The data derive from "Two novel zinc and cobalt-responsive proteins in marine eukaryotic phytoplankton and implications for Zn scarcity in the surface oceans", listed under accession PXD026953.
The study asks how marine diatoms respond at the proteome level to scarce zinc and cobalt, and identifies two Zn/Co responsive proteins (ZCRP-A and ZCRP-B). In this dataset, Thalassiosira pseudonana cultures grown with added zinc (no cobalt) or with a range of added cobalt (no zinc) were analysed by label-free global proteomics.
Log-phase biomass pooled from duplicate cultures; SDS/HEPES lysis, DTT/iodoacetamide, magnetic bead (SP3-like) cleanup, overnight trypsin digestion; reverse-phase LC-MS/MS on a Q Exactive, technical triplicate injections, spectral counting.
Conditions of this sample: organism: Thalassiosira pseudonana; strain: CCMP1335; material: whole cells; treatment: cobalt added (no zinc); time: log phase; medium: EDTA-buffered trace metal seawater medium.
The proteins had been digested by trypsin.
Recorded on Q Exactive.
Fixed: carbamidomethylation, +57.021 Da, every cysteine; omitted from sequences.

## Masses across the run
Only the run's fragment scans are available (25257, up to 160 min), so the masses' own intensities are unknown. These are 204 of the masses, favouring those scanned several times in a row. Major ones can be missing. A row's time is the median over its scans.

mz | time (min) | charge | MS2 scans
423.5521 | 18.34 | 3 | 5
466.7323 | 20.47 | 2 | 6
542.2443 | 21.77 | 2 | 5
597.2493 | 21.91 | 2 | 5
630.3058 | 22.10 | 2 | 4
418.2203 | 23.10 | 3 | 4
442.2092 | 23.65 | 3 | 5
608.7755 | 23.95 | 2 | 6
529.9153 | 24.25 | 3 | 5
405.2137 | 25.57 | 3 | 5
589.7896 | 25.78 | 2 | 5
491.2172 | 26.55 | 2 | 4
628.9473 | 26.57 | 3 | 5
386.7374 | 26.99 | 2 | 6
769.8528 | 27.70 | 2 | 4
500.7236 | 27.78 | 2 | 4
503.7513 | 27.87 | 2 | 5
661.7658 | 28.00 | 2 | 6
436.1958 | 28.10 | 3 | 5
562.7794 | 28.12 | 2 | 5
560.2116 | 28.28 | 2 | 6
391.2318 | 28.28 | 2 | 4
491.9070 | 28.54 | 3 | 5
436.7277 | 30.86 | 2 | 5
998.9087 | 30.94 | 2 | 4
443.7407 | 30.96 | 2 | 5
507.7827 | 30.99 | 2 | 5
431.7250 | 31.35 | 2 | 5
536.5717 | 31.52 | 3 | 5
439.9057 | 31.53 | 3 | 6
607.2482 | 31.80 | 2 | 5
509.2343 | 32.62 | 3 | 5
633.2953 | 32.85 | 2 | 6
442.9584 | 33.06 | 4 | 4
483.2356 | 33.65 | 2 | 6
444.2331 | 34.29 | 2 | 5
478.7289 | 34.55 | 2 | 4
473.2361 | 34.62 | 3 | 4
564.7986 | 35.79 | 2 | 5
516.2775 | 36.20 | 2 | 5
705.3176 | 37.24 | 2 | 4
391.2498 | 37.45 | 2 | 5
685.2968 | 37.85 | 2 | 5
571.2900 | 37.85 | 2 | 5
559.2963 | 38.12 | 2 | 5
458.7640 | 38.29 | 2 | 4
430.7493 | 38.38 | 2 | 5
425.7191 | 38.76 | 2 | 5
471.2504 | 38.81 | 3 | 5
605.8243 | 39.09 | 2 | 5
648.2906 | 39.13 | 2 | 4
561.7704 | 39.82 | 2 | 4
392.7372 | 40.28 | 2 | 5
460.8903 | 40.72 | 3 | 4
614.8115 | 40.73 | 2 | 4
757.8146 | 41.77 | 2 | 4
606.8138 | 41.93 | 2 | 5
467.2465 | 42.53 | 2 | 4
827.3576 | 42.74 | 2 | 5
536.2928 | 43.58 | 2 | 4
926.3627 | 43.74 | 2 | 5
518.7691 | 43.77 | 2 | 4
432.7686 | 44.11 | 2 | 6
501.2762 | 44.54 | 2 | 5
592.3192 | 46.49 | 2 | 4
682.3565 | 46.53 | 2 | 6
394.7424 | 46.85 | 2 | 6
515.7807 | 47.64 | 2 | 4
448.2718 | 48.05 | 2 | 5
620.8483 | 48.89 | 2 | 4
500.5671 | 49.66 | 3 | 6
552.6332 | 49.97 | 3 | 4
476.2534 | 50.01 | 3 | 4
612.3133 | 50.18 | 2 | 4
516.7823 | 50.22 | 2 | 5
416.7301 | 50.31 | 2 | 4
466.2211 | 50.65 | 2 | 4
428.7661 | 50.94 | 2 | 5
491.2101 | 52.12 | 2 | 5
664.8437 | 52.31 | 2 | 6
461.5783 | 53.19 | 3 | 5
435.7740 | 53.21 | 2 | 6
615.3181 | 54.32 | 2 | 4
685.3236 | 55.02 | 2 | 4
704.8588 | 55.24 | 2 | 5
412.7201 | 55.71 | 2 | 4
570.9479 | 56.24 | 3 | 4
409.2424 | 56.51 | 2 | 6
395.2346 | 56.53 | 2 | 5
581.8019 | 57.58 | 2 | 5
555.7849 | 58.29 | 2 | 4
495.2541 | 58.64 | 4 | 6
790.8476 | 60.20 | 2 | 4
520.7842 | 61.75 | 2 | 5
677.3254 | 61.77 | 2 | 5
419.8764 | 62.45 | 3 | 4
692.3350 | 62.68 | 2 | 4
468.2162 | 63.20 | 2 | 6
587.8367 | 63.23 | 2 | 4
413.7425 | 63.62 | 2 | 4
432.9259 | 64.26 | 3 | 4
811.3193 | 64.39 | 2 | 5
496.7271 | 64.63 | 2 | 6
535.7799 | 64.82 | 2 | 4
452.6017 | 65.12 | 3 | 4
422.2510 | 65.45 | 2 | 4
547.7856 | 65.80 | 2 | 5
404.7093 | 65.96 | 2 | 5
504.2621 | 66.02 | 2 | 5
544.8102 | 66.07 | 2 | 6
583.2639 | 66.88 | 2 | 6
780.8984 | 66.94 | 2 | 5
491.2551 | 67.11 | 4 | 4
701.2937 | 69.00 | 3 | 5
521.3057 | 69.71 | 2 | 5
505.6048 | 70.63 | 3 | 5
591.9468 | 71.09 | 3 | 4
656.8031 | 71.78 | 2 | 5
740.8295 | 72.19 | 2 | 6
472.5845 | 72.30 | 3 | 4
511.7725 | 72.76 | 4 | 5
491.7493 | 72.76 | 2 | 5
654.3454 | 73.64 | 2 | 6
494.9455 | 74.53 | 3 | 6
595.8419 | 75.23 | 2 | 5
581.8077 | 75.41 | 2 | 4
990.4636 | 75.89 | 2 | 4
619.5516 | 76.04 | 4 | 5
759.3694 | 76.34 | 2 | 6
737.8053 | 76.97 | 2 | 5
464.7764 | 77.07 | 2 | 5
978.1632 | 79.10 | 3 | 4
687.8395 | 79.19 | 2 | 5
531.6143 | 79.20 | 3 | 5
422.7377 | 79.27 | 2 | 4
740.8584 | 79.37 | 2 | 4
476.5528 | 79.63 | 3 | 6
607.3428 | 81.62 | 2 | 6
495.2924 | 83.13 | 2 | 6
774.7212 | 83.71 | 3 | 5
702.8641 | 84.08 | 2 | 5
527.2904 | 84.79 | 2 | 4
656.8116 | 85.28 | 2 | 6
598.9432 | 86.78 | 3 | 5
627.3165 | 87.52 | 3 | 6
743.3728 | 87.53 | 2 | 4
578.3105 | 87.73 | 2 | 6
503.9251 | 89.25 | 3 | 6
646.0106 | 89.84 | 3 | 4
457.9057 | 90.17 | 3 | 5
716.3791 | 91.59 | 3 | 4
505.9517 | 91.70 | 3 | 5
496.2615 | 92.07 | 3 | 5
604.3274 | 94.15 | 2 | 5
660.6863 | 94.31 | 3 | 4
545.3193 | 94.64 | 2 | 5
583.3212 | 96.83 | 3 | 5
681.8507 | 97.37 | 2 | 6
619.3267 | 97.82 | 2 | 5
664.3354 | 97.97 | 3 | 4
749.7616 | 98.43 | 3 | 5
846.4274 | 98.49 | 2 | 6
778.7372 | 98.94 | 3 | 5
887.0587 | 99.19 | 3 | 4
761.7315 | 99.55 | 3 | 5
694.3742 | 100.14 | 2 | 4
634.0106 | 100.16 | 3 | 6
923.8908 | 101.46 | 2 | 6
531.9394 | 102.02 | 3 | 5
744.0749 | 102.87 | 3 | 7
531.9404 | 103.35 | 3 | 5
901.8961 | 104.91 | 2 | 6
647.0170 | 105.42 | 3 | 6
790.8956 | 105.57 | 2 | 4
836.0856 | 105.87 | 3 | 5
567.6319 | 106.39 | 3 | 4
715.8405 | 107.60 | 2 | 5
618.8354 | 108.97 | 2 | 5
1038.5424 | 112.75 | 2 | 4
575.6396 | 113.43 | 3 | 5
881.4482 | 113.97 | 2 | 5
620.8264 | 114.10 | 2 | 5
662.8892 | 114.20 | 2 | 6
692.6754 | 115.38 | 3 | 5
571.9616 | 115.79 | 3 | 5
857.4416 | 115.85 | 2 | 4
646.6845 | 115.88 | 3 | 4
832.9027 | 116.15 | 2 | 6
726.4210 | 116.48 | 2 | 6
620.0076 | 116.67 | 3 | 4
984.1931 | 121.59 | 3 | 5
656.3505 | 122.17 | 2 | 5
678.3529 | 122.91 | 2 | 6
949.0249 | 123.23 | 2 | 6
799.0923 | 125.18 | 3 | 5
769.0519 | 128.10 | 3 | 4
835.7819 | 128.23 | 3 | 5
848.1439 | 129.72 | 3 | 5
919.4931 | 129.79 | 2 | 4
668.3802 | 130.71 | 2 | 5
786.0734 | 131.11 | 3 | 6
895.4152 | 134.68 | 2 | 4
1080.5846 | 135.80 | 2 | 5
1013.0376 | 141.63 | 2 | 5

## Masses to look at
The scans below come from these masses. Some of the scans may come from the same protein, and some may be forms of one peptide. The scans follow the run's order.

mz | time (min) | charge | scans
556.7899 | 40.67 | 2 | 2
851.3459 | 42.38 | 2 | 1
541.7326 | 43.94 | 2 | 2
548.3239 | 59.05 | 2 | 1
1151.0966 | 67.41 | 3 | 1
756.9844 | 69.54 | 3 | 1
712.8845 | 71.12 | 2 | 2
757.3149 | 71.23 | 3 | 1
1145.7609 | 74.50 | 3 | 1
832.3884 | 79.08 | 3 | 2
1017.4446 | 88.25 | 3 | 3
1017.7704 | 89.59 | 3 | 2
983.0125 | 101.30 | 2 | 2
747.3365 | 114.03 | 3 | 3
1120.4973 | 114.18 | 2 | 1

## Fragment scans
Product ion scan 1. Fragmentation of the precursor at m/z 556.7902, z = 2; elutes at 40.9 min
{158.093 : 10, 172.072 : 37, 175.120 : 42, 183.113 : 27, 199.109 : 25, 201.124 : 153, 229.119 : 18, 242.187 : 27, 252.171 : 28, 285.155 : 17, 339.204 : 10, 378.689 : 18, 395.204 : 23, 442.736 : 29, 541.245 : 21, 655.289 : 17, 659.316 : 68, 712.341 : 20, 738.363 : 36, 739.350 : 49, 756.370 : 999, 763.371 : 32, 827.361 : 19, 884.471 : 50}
Sequence: DLKPTYGYR
Certainty: confident
Interpreted peaks: y1-17 at 158.093, y1 at 175.120, internal-PT at 199.109, a2 at 201.124, b2 at 229.119, internal-LK at 242.187, b3-18 at 339.204, y6(2+) at 378.689, y3 at 395.204, y7(2+) at 442.736, y4-17 at 541.245, y5 at 659.316, y6-18 at 738.363, y6-17 at 739.350, y6 at 756.370, y7 at 884.471

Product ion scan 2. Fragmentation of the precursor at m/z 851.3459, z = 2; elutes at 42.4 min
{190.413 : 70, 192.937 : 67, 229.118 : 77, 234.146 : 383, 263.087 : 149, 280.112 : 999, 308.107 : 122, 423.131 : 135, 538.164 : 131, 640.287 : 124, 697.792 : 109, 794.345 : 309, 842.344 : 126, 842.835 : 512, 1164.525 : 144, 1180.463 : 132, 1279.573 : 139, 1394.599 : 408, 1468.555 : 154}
Sequence: CFDDEQIRDCESK
Certainty: probable
Interpreted peaks: y2 at 234.146, a2 at 280.112, b2 at 308.107, b3 at 423.131, b4 at 538.164, y10(2+) at 640.287, y11(2+) at 697.792, y6 at 794.345, parent-18(2+) at 842.344, parent-17(2+) at 842.835, y9 at 1164.525, y10 at 1279.573, y11 at 1394.599, b11 at 1468.555

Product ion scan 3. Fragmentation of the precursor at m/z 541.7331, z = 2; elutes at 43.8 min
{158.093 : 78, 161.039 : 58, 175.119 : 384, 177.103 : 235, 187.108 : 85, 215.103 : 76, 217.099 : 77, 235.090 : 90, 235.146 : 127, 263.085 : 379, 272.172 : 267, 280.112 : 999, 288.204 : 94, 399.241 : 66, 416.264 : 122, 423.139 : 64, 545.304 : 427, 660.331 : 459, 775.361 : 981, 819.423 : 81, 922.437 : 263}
Compared with scan 2, this peptide measures about 619.23 Da lighter. Shared peaks include scan 2's b3. Moved by the same mass: that scan's y6 to 175.119 (y1 here), y9 to 545.304 (y4 here), y11 to 775.361 (y6 here).
Sequence: CFDDEQIR
Certainty: confident
Interpreted peaks: y1-17 at 158.093, y1 at 175.119, a2 at 280.112, y2 at 288.204, y3-17 at 399.241, y3 at 416.264, b3 at 423.139, y4 at 545.304, y5 at 660.331, y6 at 775.361, y7 at 922.437

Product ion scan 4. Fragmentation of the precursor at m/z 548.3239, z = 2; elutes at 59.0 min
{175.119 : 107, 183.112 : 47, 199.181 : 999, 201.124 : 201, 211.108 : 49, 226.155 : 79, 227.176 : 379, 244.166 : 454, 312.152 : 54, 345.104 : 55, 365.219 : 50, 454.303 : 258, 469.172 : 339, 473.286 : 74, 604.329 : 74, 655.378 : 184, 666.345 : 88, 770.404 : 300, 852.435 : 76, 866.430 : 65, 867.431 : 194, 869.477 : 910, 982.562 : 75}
Sequence: IIVDNSPLPK
Certainty: confident
Interpreted peaks: a2 at 199.181, y2-18 at 226.155, b2 at 227.176, y2 at 244.166, y4 at 454.303, y6 at 655.378, y7 at 770.404, y8 at 869.477, y9 at 982.562

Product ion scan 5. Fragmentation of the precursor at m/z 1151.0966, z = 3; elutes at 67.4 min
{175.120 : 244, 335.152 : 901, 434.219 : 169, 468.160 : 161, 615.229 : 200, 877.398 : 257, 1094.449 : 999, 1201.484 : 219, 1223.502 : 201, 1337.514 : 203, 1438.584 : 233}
Sequence: SGYCFEETNICTCDM[+15.9949]ETNEGCNSNQVCR
Certainty: probable
Interpreted peaks: y1 at 175.120, y2 at 335.152, y3 at 434.219, b4 at 468.160, b5 at 615.229, y7 at 877.398, y9 at 1094.449, b10 at 1201.484, y10 at 1223.502, y11 at 1337.514, y12 at 1438.584

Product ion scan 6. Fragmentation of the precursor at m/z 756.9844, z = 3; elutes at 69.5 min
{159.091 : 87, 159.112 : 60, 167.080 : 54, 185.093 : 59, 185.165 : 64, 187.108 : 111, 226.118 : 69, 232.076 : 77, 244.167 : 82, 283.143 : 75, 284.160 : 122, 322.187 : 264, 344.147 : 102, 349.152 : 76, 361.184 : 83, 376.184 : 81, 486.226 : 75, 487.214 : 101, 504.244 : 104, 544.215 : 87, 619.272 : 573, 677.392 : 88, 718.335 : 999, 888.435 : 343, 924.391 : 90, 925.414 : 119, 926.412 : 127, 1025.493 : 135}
Sequence: WGEGYVCADGNGDGIVDQNDK
Certainty: probable
Interpreted peaks: immonium W at 159.091, internal-CA at 232.076, y3 at 376.184, y4-18 at 486.226, y4-17 at 487.214, y4 at 504.244, y5 at 619.272, y6 at 718.335, y8 at 888.435

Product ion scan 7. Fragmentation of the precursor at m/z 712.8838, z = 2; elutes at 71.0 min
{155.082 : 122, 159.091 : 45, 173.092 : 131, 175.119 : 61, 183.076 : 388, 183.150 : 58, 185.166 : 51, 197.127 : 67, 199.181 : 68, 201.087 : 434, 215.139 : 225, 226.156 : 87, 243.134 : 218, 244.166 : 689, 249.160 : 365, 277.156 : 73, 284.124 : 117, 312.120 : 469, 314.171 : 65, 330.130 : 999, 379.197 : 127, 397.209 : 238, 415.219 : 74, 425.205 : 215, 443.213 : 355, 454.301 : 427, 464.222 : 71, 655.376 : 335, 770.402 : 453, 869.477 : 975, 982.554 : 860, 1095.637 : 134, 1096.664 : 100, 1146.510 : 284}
Compared with scan 4, this peptide measures about 329.12 Da heavier. Recurring here: that scan's y2, y4, y8 and y9.
Sequence: EAEIIVDNSPLPK
Certainty: confident
Interpreted peaks: a2 at 173.092, b2-18 at 183.076, b2 at 201.087, internal-EI-28 at 215.139, y2-18 at 226.156, internal-EI at 243.134, y2 at 244.166, b3-18 at 312.120, internal-AEI at 314.171, b3 at 330.130, a4 at 415.219, b4-18 at 425.205, b4 at 443.213, y4 at 454.301, b6 at 655.376, b7 at 770.402, y8 at 869.477, y9 at 982.554, y10 at 1095.637

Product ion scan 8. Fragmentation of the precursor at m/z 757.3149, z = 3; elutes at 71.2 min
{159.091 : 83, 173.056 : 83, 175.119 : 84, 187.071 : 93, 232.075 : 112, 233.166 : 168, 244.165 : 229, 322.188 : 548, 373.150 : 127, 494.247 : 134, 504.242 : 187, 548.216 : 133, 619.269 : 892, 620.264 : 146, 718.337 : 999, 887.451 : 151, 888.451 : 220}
Against scan 6, this peptide measures about 0.99 Da heavier. Shared peaks include scan 6's y4, y5, y6 and y8.
Sequence: WGEGYVCADGN[+0.9840]GDGIVDQNDK
Certainty: probable
Interpreted peaks: immonium W at 159.091, internal-DG at 173.056, internal-GE at 187.071, internal-CA at 232.075, b3 at 373.150, y4 at 504.242, y5 at 619.269, y6 at 718.337, y8 at 888.451

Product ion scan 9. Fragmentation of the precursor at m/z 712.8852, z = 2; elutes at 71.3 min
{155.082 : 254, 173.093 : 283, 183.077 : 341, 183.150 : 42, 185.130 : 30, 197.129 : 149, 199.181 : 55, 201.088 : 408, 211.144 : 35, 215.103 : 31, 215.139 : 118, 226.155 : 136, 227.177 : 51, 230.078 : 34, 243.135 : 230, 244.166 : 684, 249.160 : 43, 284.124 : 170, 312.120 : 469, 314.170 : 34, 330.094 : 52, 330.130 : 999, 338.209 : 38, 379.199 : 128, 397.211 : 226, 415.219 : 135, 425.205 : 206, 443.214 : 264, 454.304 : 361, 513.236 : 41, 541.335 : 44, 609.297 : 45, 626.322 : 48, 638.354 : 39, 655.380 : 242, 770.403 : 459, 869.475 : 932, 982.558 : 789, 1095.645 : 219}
Same precursor as scan 7 and at about the same time. Recurring here: scan 7's b2, b3, b4, y2, y4, y8, y9 and y10.
Sequence: EAEIIVDNSPLPK
Certainty: confident
Interpreted peaks: a2 at 173.093, b2-18 at 183.077, internal-PL-28 at 183.150, internal-II-28 at 199.181, b2 at 201.088, internal-PL at 211.144, internal-VD at 215.103, internal-EI-28 at 215.139, y2-18 at 226.155, internal-II at 227.177, internal-DN at 230.078, internal-EI at 243.135, y2 at 244.166, b3-18 at 312.120, internal-AEI at 314.170, b3 at 330.130, a4 at 415.219, b4-18 at 425.205, b4 at 443.214, y4 at 454.304, y5 at 541.335, y6-17 at 638.354, y6 at 655.380, y8 at 869.475, y9 at 982.558, y10 at 1095.645

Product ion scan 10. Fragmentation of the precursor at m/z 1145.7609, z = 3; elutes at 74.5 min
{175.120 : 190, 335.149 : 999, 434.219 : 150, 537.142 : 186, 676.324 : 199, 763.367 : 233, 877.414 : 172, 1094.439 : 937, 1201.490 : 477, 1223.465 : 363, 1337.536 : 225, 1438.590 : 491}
Relative to scan 5, this peptide measures about 16.01 Da lighter. Recurring here: scan 5's b10, y1, y2, y3, y9, y11 and y12.
Sequence: SGYCFEETNICTCDMETNEGCNSNQVCR
Certainty: probable
Interpreted peaks: y1 at 175.120, y2 at 335.149, y3 at 434.219, internal-CTCD at 537.142, y5 at 676.324, y9 at 1094.439, b10 at 1201.490, y11 at 1337.536, y12 at 1438.590

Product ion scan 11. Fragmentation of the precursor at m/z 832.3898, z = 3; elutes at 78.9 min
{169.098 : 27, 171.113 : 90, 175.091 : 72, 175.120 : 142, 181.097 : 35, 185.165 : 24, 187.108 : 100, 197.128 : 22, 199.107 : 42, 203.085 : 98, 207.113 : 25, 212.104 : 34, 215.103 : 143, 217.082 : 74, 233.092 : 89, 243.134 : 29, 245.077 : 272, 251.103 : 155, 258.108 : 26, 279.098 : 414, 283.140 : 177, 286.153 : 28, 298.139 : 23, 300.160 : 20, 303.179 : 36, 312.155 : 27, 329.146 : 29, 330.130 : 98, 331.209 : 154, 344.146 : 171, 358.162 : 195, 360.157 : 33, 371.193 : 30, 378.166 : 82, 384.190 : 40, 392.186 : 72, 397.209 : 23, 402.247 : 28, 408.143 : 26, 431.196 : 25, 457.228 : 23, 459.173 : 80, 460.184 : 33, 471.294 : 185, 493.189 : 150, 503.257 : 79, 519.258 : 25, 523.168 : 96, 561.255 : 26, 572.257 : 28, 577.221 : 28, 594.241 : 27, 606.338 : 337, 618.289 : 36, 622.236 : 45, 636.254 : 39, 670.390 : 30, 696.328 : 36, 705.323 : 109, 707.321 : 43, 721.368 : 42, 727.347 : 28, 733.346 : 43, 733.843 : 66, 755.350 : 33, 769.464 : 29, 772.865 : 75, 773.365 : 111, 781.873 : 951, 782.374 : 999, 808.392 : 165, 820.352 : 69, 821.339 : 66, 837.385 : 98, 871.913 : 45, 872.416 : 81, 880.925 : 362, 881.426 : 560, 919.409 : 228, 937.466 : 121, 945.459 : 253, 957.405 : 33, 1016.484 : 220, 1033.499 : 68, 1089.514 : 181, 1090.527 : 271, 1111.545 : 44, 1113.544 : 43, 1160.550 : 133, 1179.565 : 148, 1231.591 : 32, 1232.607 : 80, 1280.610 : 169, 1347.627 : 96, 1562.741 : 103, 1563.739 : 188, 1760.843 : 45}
Sequence: YDVDELPTPGQTYAHSDGFVQR
Certainty: confident
Interpreted peaks: internal-PT-28 at 171.113, y1 at 175.120, internal-PT-18 at 181.097, internal-DV-28 at 187.108, internal-PT at 199.107, internal-DV at 215.103, internal-DE-28 at 217.082, internal-EL at 243.134, internal-DE at 245.077, a2 at 251.103, b2 at 279.098, internal-PGQ at 283.140, y2-17 at 286.153, y2 at 303.179, internal-DVD at 330.130, internal-VDE at 344.146, internal-DEL at 358.162, b3-18 at 360.157, b3 at 378.166, internal-TPGQ at 384.190, y3 at 402.247, internal-VDEL at 457.228, internal-DVDE at 459.173, b4 at 493.189, a5 at 594.241, y5 at 606.338, internal-PGQTYA at 618.289, b5 at 622.236, y12-17(2+) at 696.328, y6 at 721.368, y13(2+) at 733.346, y13(2+) iso1 at 733.843, y14-18(2+) at 772.865, y14-17(2+) at 773.365, y14(2+) at 781.873, y14(2+) iso1 at 782.374, y7 at 808.392, y16-18(2+) at 871.913, y16-17(2+) at 872.416, y16(2+) at 880.925, y16(2+) iso1 at 881.426, y17(2+) at 937.466, y8 at 945.459, y9 at 1016.484, y10 at 1179.565, y11 at 1280.610, y14 at 1562.741, y14 iso1 at 1563.739, y16 at 1760.843

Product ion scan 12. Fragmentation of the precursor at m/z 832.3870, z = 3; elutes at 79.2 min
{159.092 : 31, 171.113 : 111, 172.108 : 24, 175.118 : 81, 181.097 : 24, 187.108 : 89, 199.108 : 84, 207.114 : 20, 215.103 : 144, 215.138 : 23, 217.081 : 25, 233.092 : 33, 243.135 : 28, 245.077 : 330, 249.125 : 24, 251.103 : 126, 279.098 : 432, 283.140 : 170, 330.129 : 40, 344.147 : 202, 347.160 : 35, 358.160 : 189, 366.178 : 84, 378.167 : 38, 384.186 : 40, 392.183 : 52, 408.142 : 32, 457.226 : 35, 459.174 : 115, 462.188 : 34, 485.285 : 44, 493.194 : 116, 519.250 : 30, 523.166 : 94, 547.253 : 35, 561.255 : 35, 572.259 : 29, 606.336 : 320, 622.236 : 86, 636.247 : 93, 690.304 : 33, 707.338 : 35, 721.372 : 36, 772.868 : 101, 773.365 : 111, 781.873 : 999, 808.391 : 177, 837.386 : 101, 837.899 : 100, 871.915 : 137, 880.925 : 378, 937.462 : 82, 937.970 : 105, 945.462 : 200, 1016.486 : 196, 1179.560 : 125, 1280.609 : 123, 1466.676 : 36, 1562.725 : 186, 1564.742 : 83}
The same precursor as scan 11 and at about the same time. Shared peaks include scan 11's y8, y9, y10, y11, y14, y14(2+), y16(2+) and y17(2+).
Sequence: YDVDELPTPGQTYAHSDGFVQR
Certainty: confident
Interpreted peaks: internal-PT-28 at 171.113, y1 at 175.118, internal-PT-18 at 181.097, internal-DV-28 at 187.108, internal-PT at 199.108, internal-DV at 215.103, internal-EL-28 at 215.138, internal-DE-28 at 217.081, internal-EL at 243.135, internal-DE at 245.077, a2 at 251.103, b2 at 279.098, internal-PGQ at 283.140, internal-DVD at 330.129, internal-VDE at 344.147, internal-DEL at 358.160, b3 at 378.167, internal-TPGQ at 384.186, internal-DVDE at 459.174, b4 at 493.194, internal-PGQTY at 547.253, y5 at 606.336, b5 at 622.236, y6 at 721.372, y14-18(2+) at 772.868, y14-17(2+) at 773.365, y14(2+) at 781.873, y7 at 808.391, y16-18(2+) at 871.915, y16(2+) at 880.925, y17(2+) at 937.462, y17(2+) iso1 at 937.970, y8 at 945.462, y9 at 1016.486, y10 at 1179.560, y11 at 1280.609, y14 at 1562.725

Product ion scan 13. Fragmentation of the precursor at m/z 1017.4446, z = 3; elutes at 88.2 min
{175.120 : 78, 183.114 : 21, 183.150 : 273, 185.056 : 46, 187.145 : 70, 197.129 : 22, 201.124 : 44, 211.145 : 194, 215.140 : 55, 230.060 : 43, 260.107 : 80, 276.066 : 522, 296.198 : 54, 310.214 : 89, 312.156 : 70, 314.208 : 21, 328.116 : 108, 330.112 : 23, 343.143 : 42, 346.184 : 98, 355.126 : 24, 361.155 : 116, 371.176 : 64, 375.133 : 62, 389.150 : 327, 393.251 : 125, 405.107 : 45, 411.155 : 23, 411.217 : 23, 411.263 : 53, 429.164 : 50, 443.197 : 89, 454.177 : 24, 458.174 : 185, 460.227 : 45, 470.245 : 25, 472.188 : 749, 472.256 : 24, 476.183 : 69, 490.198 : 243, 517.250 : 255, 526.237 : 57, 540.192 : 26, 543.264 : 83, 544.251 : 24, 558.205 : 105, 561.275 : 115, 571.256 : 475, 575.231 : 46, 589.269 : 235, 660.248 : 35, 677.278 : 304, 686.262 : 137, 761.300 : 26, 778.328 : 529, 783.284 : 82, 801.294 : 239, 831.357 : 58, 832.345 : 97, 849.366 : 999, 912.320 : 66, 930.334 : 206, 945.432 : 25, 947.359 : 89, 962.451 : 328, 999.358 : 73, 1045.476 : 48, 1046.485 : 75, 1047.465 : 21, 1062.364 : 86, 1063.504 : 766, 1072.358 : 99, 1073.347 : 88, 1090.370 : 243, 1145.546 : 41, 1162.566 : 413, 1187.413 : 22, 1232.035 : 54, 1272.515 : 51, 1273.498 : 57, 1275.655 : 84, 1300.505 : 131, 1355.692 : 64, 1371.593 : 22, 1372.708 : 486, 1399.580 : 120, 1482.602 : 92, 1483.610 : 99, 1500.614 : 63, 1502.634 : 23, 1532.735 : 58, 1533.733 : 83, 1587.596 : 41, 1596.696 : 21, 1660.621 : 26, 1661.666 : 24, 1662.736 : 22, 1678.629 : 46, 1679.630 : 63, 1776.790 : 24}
Sequence: CDITVPDDTEQDECPIVTIATCGNGNR
Certainty: confident
Interpreted peaks: y1 at 175.120, internal-TV-18 at 183.114, internal-PI-28 at 183.150, internal-IT-28 at 187.145, internal-VP at 197.129, internal-TV at 201.124, internal-PI at 211.145, internal-IT at 215.140, b2 at 276.066, internal-ITV-18 at 296.198, internal-PIV at 310.214, internal-VPD at 312.156, internal-ITV at 314.208, internal-PDD at 328.116, y3 at 346.184, a3 at 361.155, internal-CPI at 371.176, b3 at 389.150, internal-DEC at 405.107, internal-ITVP at 411.263, internal-PDDT at 429.164, y4-17 at 443.197, y4 at 460.227, internal-CPIV at 470.245, b4-18 at 472.188, b4 at 490.198, y5 at 517.250, internal-PDDTE at 558.205, a5 at 561.275, b5-18 at 571.256, b5 at 589.269, y6-17 at 660.248, y6 at 677.278, internal-PDDTEQ at 686.262, y7-17 at 761.300, y7 at 778.328, y8-18 at 831.357, y8-17 at 832.345, y8 at 849.366, y9-17 at 945.432, y9 at 962.451, y10-18 at 1045.476, y10 at 1063.504, y11-17 at 1145.546, y11 at 1162.566, y12 at 1275.655, y13-17 at 1355.692, y13 at 1372.708, y14 at 1532.735, y14 iso1 at 1533.733, b14-18 at 1660.621, b14 at 1678.629, b14 iso1 at 1679.630, y16 at 1776.790

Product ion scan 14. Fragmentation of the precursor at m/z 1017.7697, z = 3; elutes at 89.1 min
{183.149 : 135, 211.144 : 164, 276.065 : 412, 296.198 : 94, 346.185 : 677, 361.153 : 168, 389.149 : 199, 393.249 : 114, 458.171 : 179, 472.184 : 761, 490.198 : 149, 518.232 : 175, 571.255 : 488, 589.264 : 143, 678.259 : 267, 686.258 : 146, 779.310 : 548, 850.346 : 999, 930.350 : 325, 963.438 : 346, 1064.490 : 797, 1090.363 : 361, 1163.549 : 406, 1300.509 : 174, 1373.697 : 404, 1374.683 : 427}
Relative to scan 13, this peptide measures about 0.98 Da heavier. Recurring here: scan 13's b2, b3, b4, b5 and y3. Moved by the same mass: scan 13's y5 to 518.232, y6 to 678.259, y7 to 779.310, y8 to 850.346, y9 to 963.438.
Sequence: CDITVPDDTEQDECPIVTIATCGN[+0.9840]GNR
Certainty: probable
Interpreted peaks: internal-PI-28 at 183.149, internal-PI at 211.144, b2 at 276.065, y3 at 346.185, a3 at 361.153, b3 at 389.149, b4-18 at 472.184, b4 at 490.198, y5 at 518.232, b5-18 at 571.255, b5 at 589.264, y6 at 678.259, internal-PDDTEQ at 686.258, y7 at 779.310, y8 at 850.346, y9 at 963.438, y10 at 1064.490, y11 at 1163.549, y13 at 1373.697

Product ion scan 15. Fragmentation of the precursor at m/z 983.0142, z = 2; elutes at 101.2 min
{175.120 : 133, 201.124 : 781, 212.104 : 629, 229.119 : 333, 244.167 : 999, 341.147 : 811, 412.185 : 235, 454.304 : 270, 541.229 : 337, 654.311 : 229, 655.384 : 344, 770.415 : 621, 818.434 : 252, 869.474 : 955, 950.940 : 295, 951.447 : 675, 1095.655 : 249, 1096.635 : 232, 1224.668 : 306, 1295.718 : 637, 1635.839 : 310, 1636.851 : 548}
Compared with scan 9, this peptide measures about 540.26 Da heavier. The peaks in common include scan 9's y2, y4, y6, y8 and y10.
Sequence: DITPNEAEIIVDNSPLPK
Certainty: confident
Interpreted peaks: a2 at 201.124, internal-PN at 212.104, b2 at 229.119, y2 at 244.167, internal-PNE at 341.147, internal-PNEA at 412.185, y4 at 454.304, internal-PNEAE at 541.229, internal-PNEAEI at 654.311, y6 at 655.384, y7 at 770.415, y15(2+) at 818.434, y8 at 869.474, y10 at 1095.655, y11 at 1224.668, y12 at 1295.718, y15 at 1635.839, y15 iso1 at 1636.851

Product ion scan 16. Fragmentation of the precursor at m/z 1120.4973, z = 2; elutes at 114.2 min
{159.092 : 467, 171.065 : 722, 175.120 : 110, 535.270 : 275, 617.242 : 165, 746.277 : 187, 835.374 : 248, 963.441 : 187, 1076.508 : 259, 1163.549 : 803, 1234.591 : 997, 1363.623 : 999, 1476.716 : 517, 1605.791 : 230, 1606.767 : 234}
Sequence: ETWAM[+15.9949]ELEASLQNGECTVR
Certainty: confident
Interpreted peaks: immonium W at 159.092, y1 at 175.120, y4 at 535.270, b5-18 at 617.242, b6-18 at 746.277, y7 at 835.374, y8 at 963.441, y9 at 1076.508, y10 at 1163.549, y11 at 1234.591, y12 at 1363.623, y13 at 1476.716

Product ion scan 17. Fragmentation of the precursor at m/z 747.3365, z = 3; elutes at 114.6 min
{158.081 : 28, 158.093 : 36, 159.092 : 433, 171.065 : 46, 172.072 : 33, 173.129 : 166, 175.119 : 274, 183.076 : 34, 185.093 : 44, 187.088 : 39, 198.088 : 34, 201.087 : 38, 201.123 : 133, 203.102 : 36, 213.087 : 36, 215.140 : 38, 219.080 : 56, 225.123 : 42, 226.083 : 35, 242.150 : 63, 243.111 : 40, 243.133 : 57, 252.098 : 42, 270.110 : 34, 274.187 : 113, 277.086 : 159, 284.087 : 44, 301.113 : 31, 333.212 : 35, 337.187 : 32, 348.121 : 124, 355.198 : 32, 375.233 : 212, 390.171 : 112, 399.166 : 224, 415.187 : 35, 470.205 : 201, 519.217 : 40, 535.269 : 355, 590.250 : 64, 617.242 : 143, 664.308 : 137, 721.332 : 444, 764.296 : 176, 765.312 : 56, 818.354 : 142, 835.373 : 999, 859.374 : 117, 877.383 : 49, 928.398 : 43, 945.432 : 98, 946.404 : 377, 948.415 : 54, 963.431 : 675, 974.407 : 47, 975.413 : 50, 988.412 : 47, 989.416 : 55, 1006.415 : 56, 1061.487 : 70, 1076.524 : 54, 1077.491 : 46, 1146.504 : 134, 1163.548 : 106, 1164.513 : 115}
The same neutral mass as scan 16, at another charge and at about the same time. Shared peaks include scan 16's y1, y4, y7, y8, y9 and y10.
Sequence: ETWAM[+15.9949]ELEASLQNGECTVR
Certainty: confident
Interpreted peaks: y1-17 at 158.093, immonium W at 159.092, internal-NG at 172.072, internal-SL-28 at 173.129, y1 at 175.119, internal-EA-18 at 183.076, internal-EA at 201.087, internal-SL at 201.123, a2 at 203.102, b2-18 at 213.087, internal-EL-28 at 215.140, internal-AM[+15.9949] at 219.080, internal-EL-18 at 225.123, internal-LQ at 242.150, internal-QN at 243.111, internal-EL at 243.133, y2 at 274.187, internal-M[+15.9949]E at 277.086, internal-NGE at 301.113, internal-AM[+15.9949]E at 348.121, y3 at 375.233, internal-M[+15.9949]EL at 390.171, b3-18 at 399.166, b4-18 at 470.205, y4 at 535.269, b5-18 at 617.242, y5 at 664.308, y6 at 721.332, b6 at 764.296, y7-17 at 818.354, y7 at 835.373, b7-18 at 859.374, b7 at 877.383, y8-18 at 945.432, y8-17 at 946.404, y8 at 963.431, b8-18 at 988.412, b8-18 iso1 at 989.416, b8 at 1006.415, y9 at 1076.524, y10-17 at 1146.504, y10 at 1163.548

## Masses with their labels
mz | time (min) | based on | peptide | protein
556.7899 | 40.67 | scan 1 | DLKPTYGYR | Chitin-binding type-1 domain-containing protein (B5YLX5)
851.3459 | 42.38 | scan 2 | CFDDEQIRDCESK | Chitin-binding type-1 domain-containing protein (B5YLX5)
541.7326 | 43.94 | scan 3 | CFDDEQIR | Chitin-binding type-1 domain-containing protein (B5YLX5)
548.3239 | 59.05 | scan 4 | IIVDNSPLPK | Chitin-binding type-1 domain-containing protein (B5YLX5)
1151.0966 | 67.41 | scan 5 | SGYCFEETNICTCDM[+15.9949]ETNEGCNSNQVCR | Chitin-binding type-1 domain-containing protein (B5YLX5)
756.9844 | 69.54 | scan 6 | WGEGYVCADGNGDGIVDQNDK | Chitin-binding type-1 domain-containing protein (B5YLX5)
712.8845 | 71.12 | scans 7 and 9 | EAEIIVDNSPLPK | Chitin-binding type-1 domain-containing protein (B5YLX5)
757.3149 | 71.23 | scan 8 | WGEGYVCADGN[+0.9840]GDGIVDQNDK | Chitin-binding type-1 domain-containing protein (B5YLX5)
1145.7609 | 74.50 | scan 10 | SGYCFEETNICTCDMETNEGCNSNQVCR | Chitin-binding type-1 domain-containing protein (B5YLX5)
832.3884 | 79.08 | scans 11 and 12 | YDVDELPTPGQTYAHSDGFVQR | Chitin-binding type-1 domain-containing protein (B5YLX5)
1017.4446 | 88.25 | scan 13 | CDITVPDDTEQDECPIVTIATCGNGNR | Chitin-binding type-1 domain-containing protein (B5YLX5)
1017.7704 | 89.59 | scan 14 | CDITVPDDTEQDECPIVTIATCGN[+0.9840]GNR | Chitin-binding type-1 domain-containing protein (B5YLX5)
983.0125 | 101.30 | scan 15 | DITPNEAEIIVDNSPLPK | Chitin-binding type-1 domain-containing protein (B5YLX5)
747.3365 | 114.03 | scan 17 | ETWAM[+15.9949]ELEASLQNGECTVR | Chitin-binding type-1 domain-containing protein (B5YLX5)
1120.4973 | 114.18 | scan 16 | ETWAM[+15.9949]ELEASLQNGECTVR | Chitin-binding type-1 domain-containing protein (B5YLX5)

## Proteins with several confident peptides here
- Scans 1, 2, 3, 4, 5, 6, 7, 8, 9, 10, 11, 12, 13, 14, 15, 16 and 17: 11 peptides of Chitin-binding type-1 domain-containing protein (THAPS_26041, B5YLX5, Thalassiosira pseudonana). These scans cover residues 72-90, 107-128, 386-413, 425-458, 561-587 and 733-759 of its 918 residues.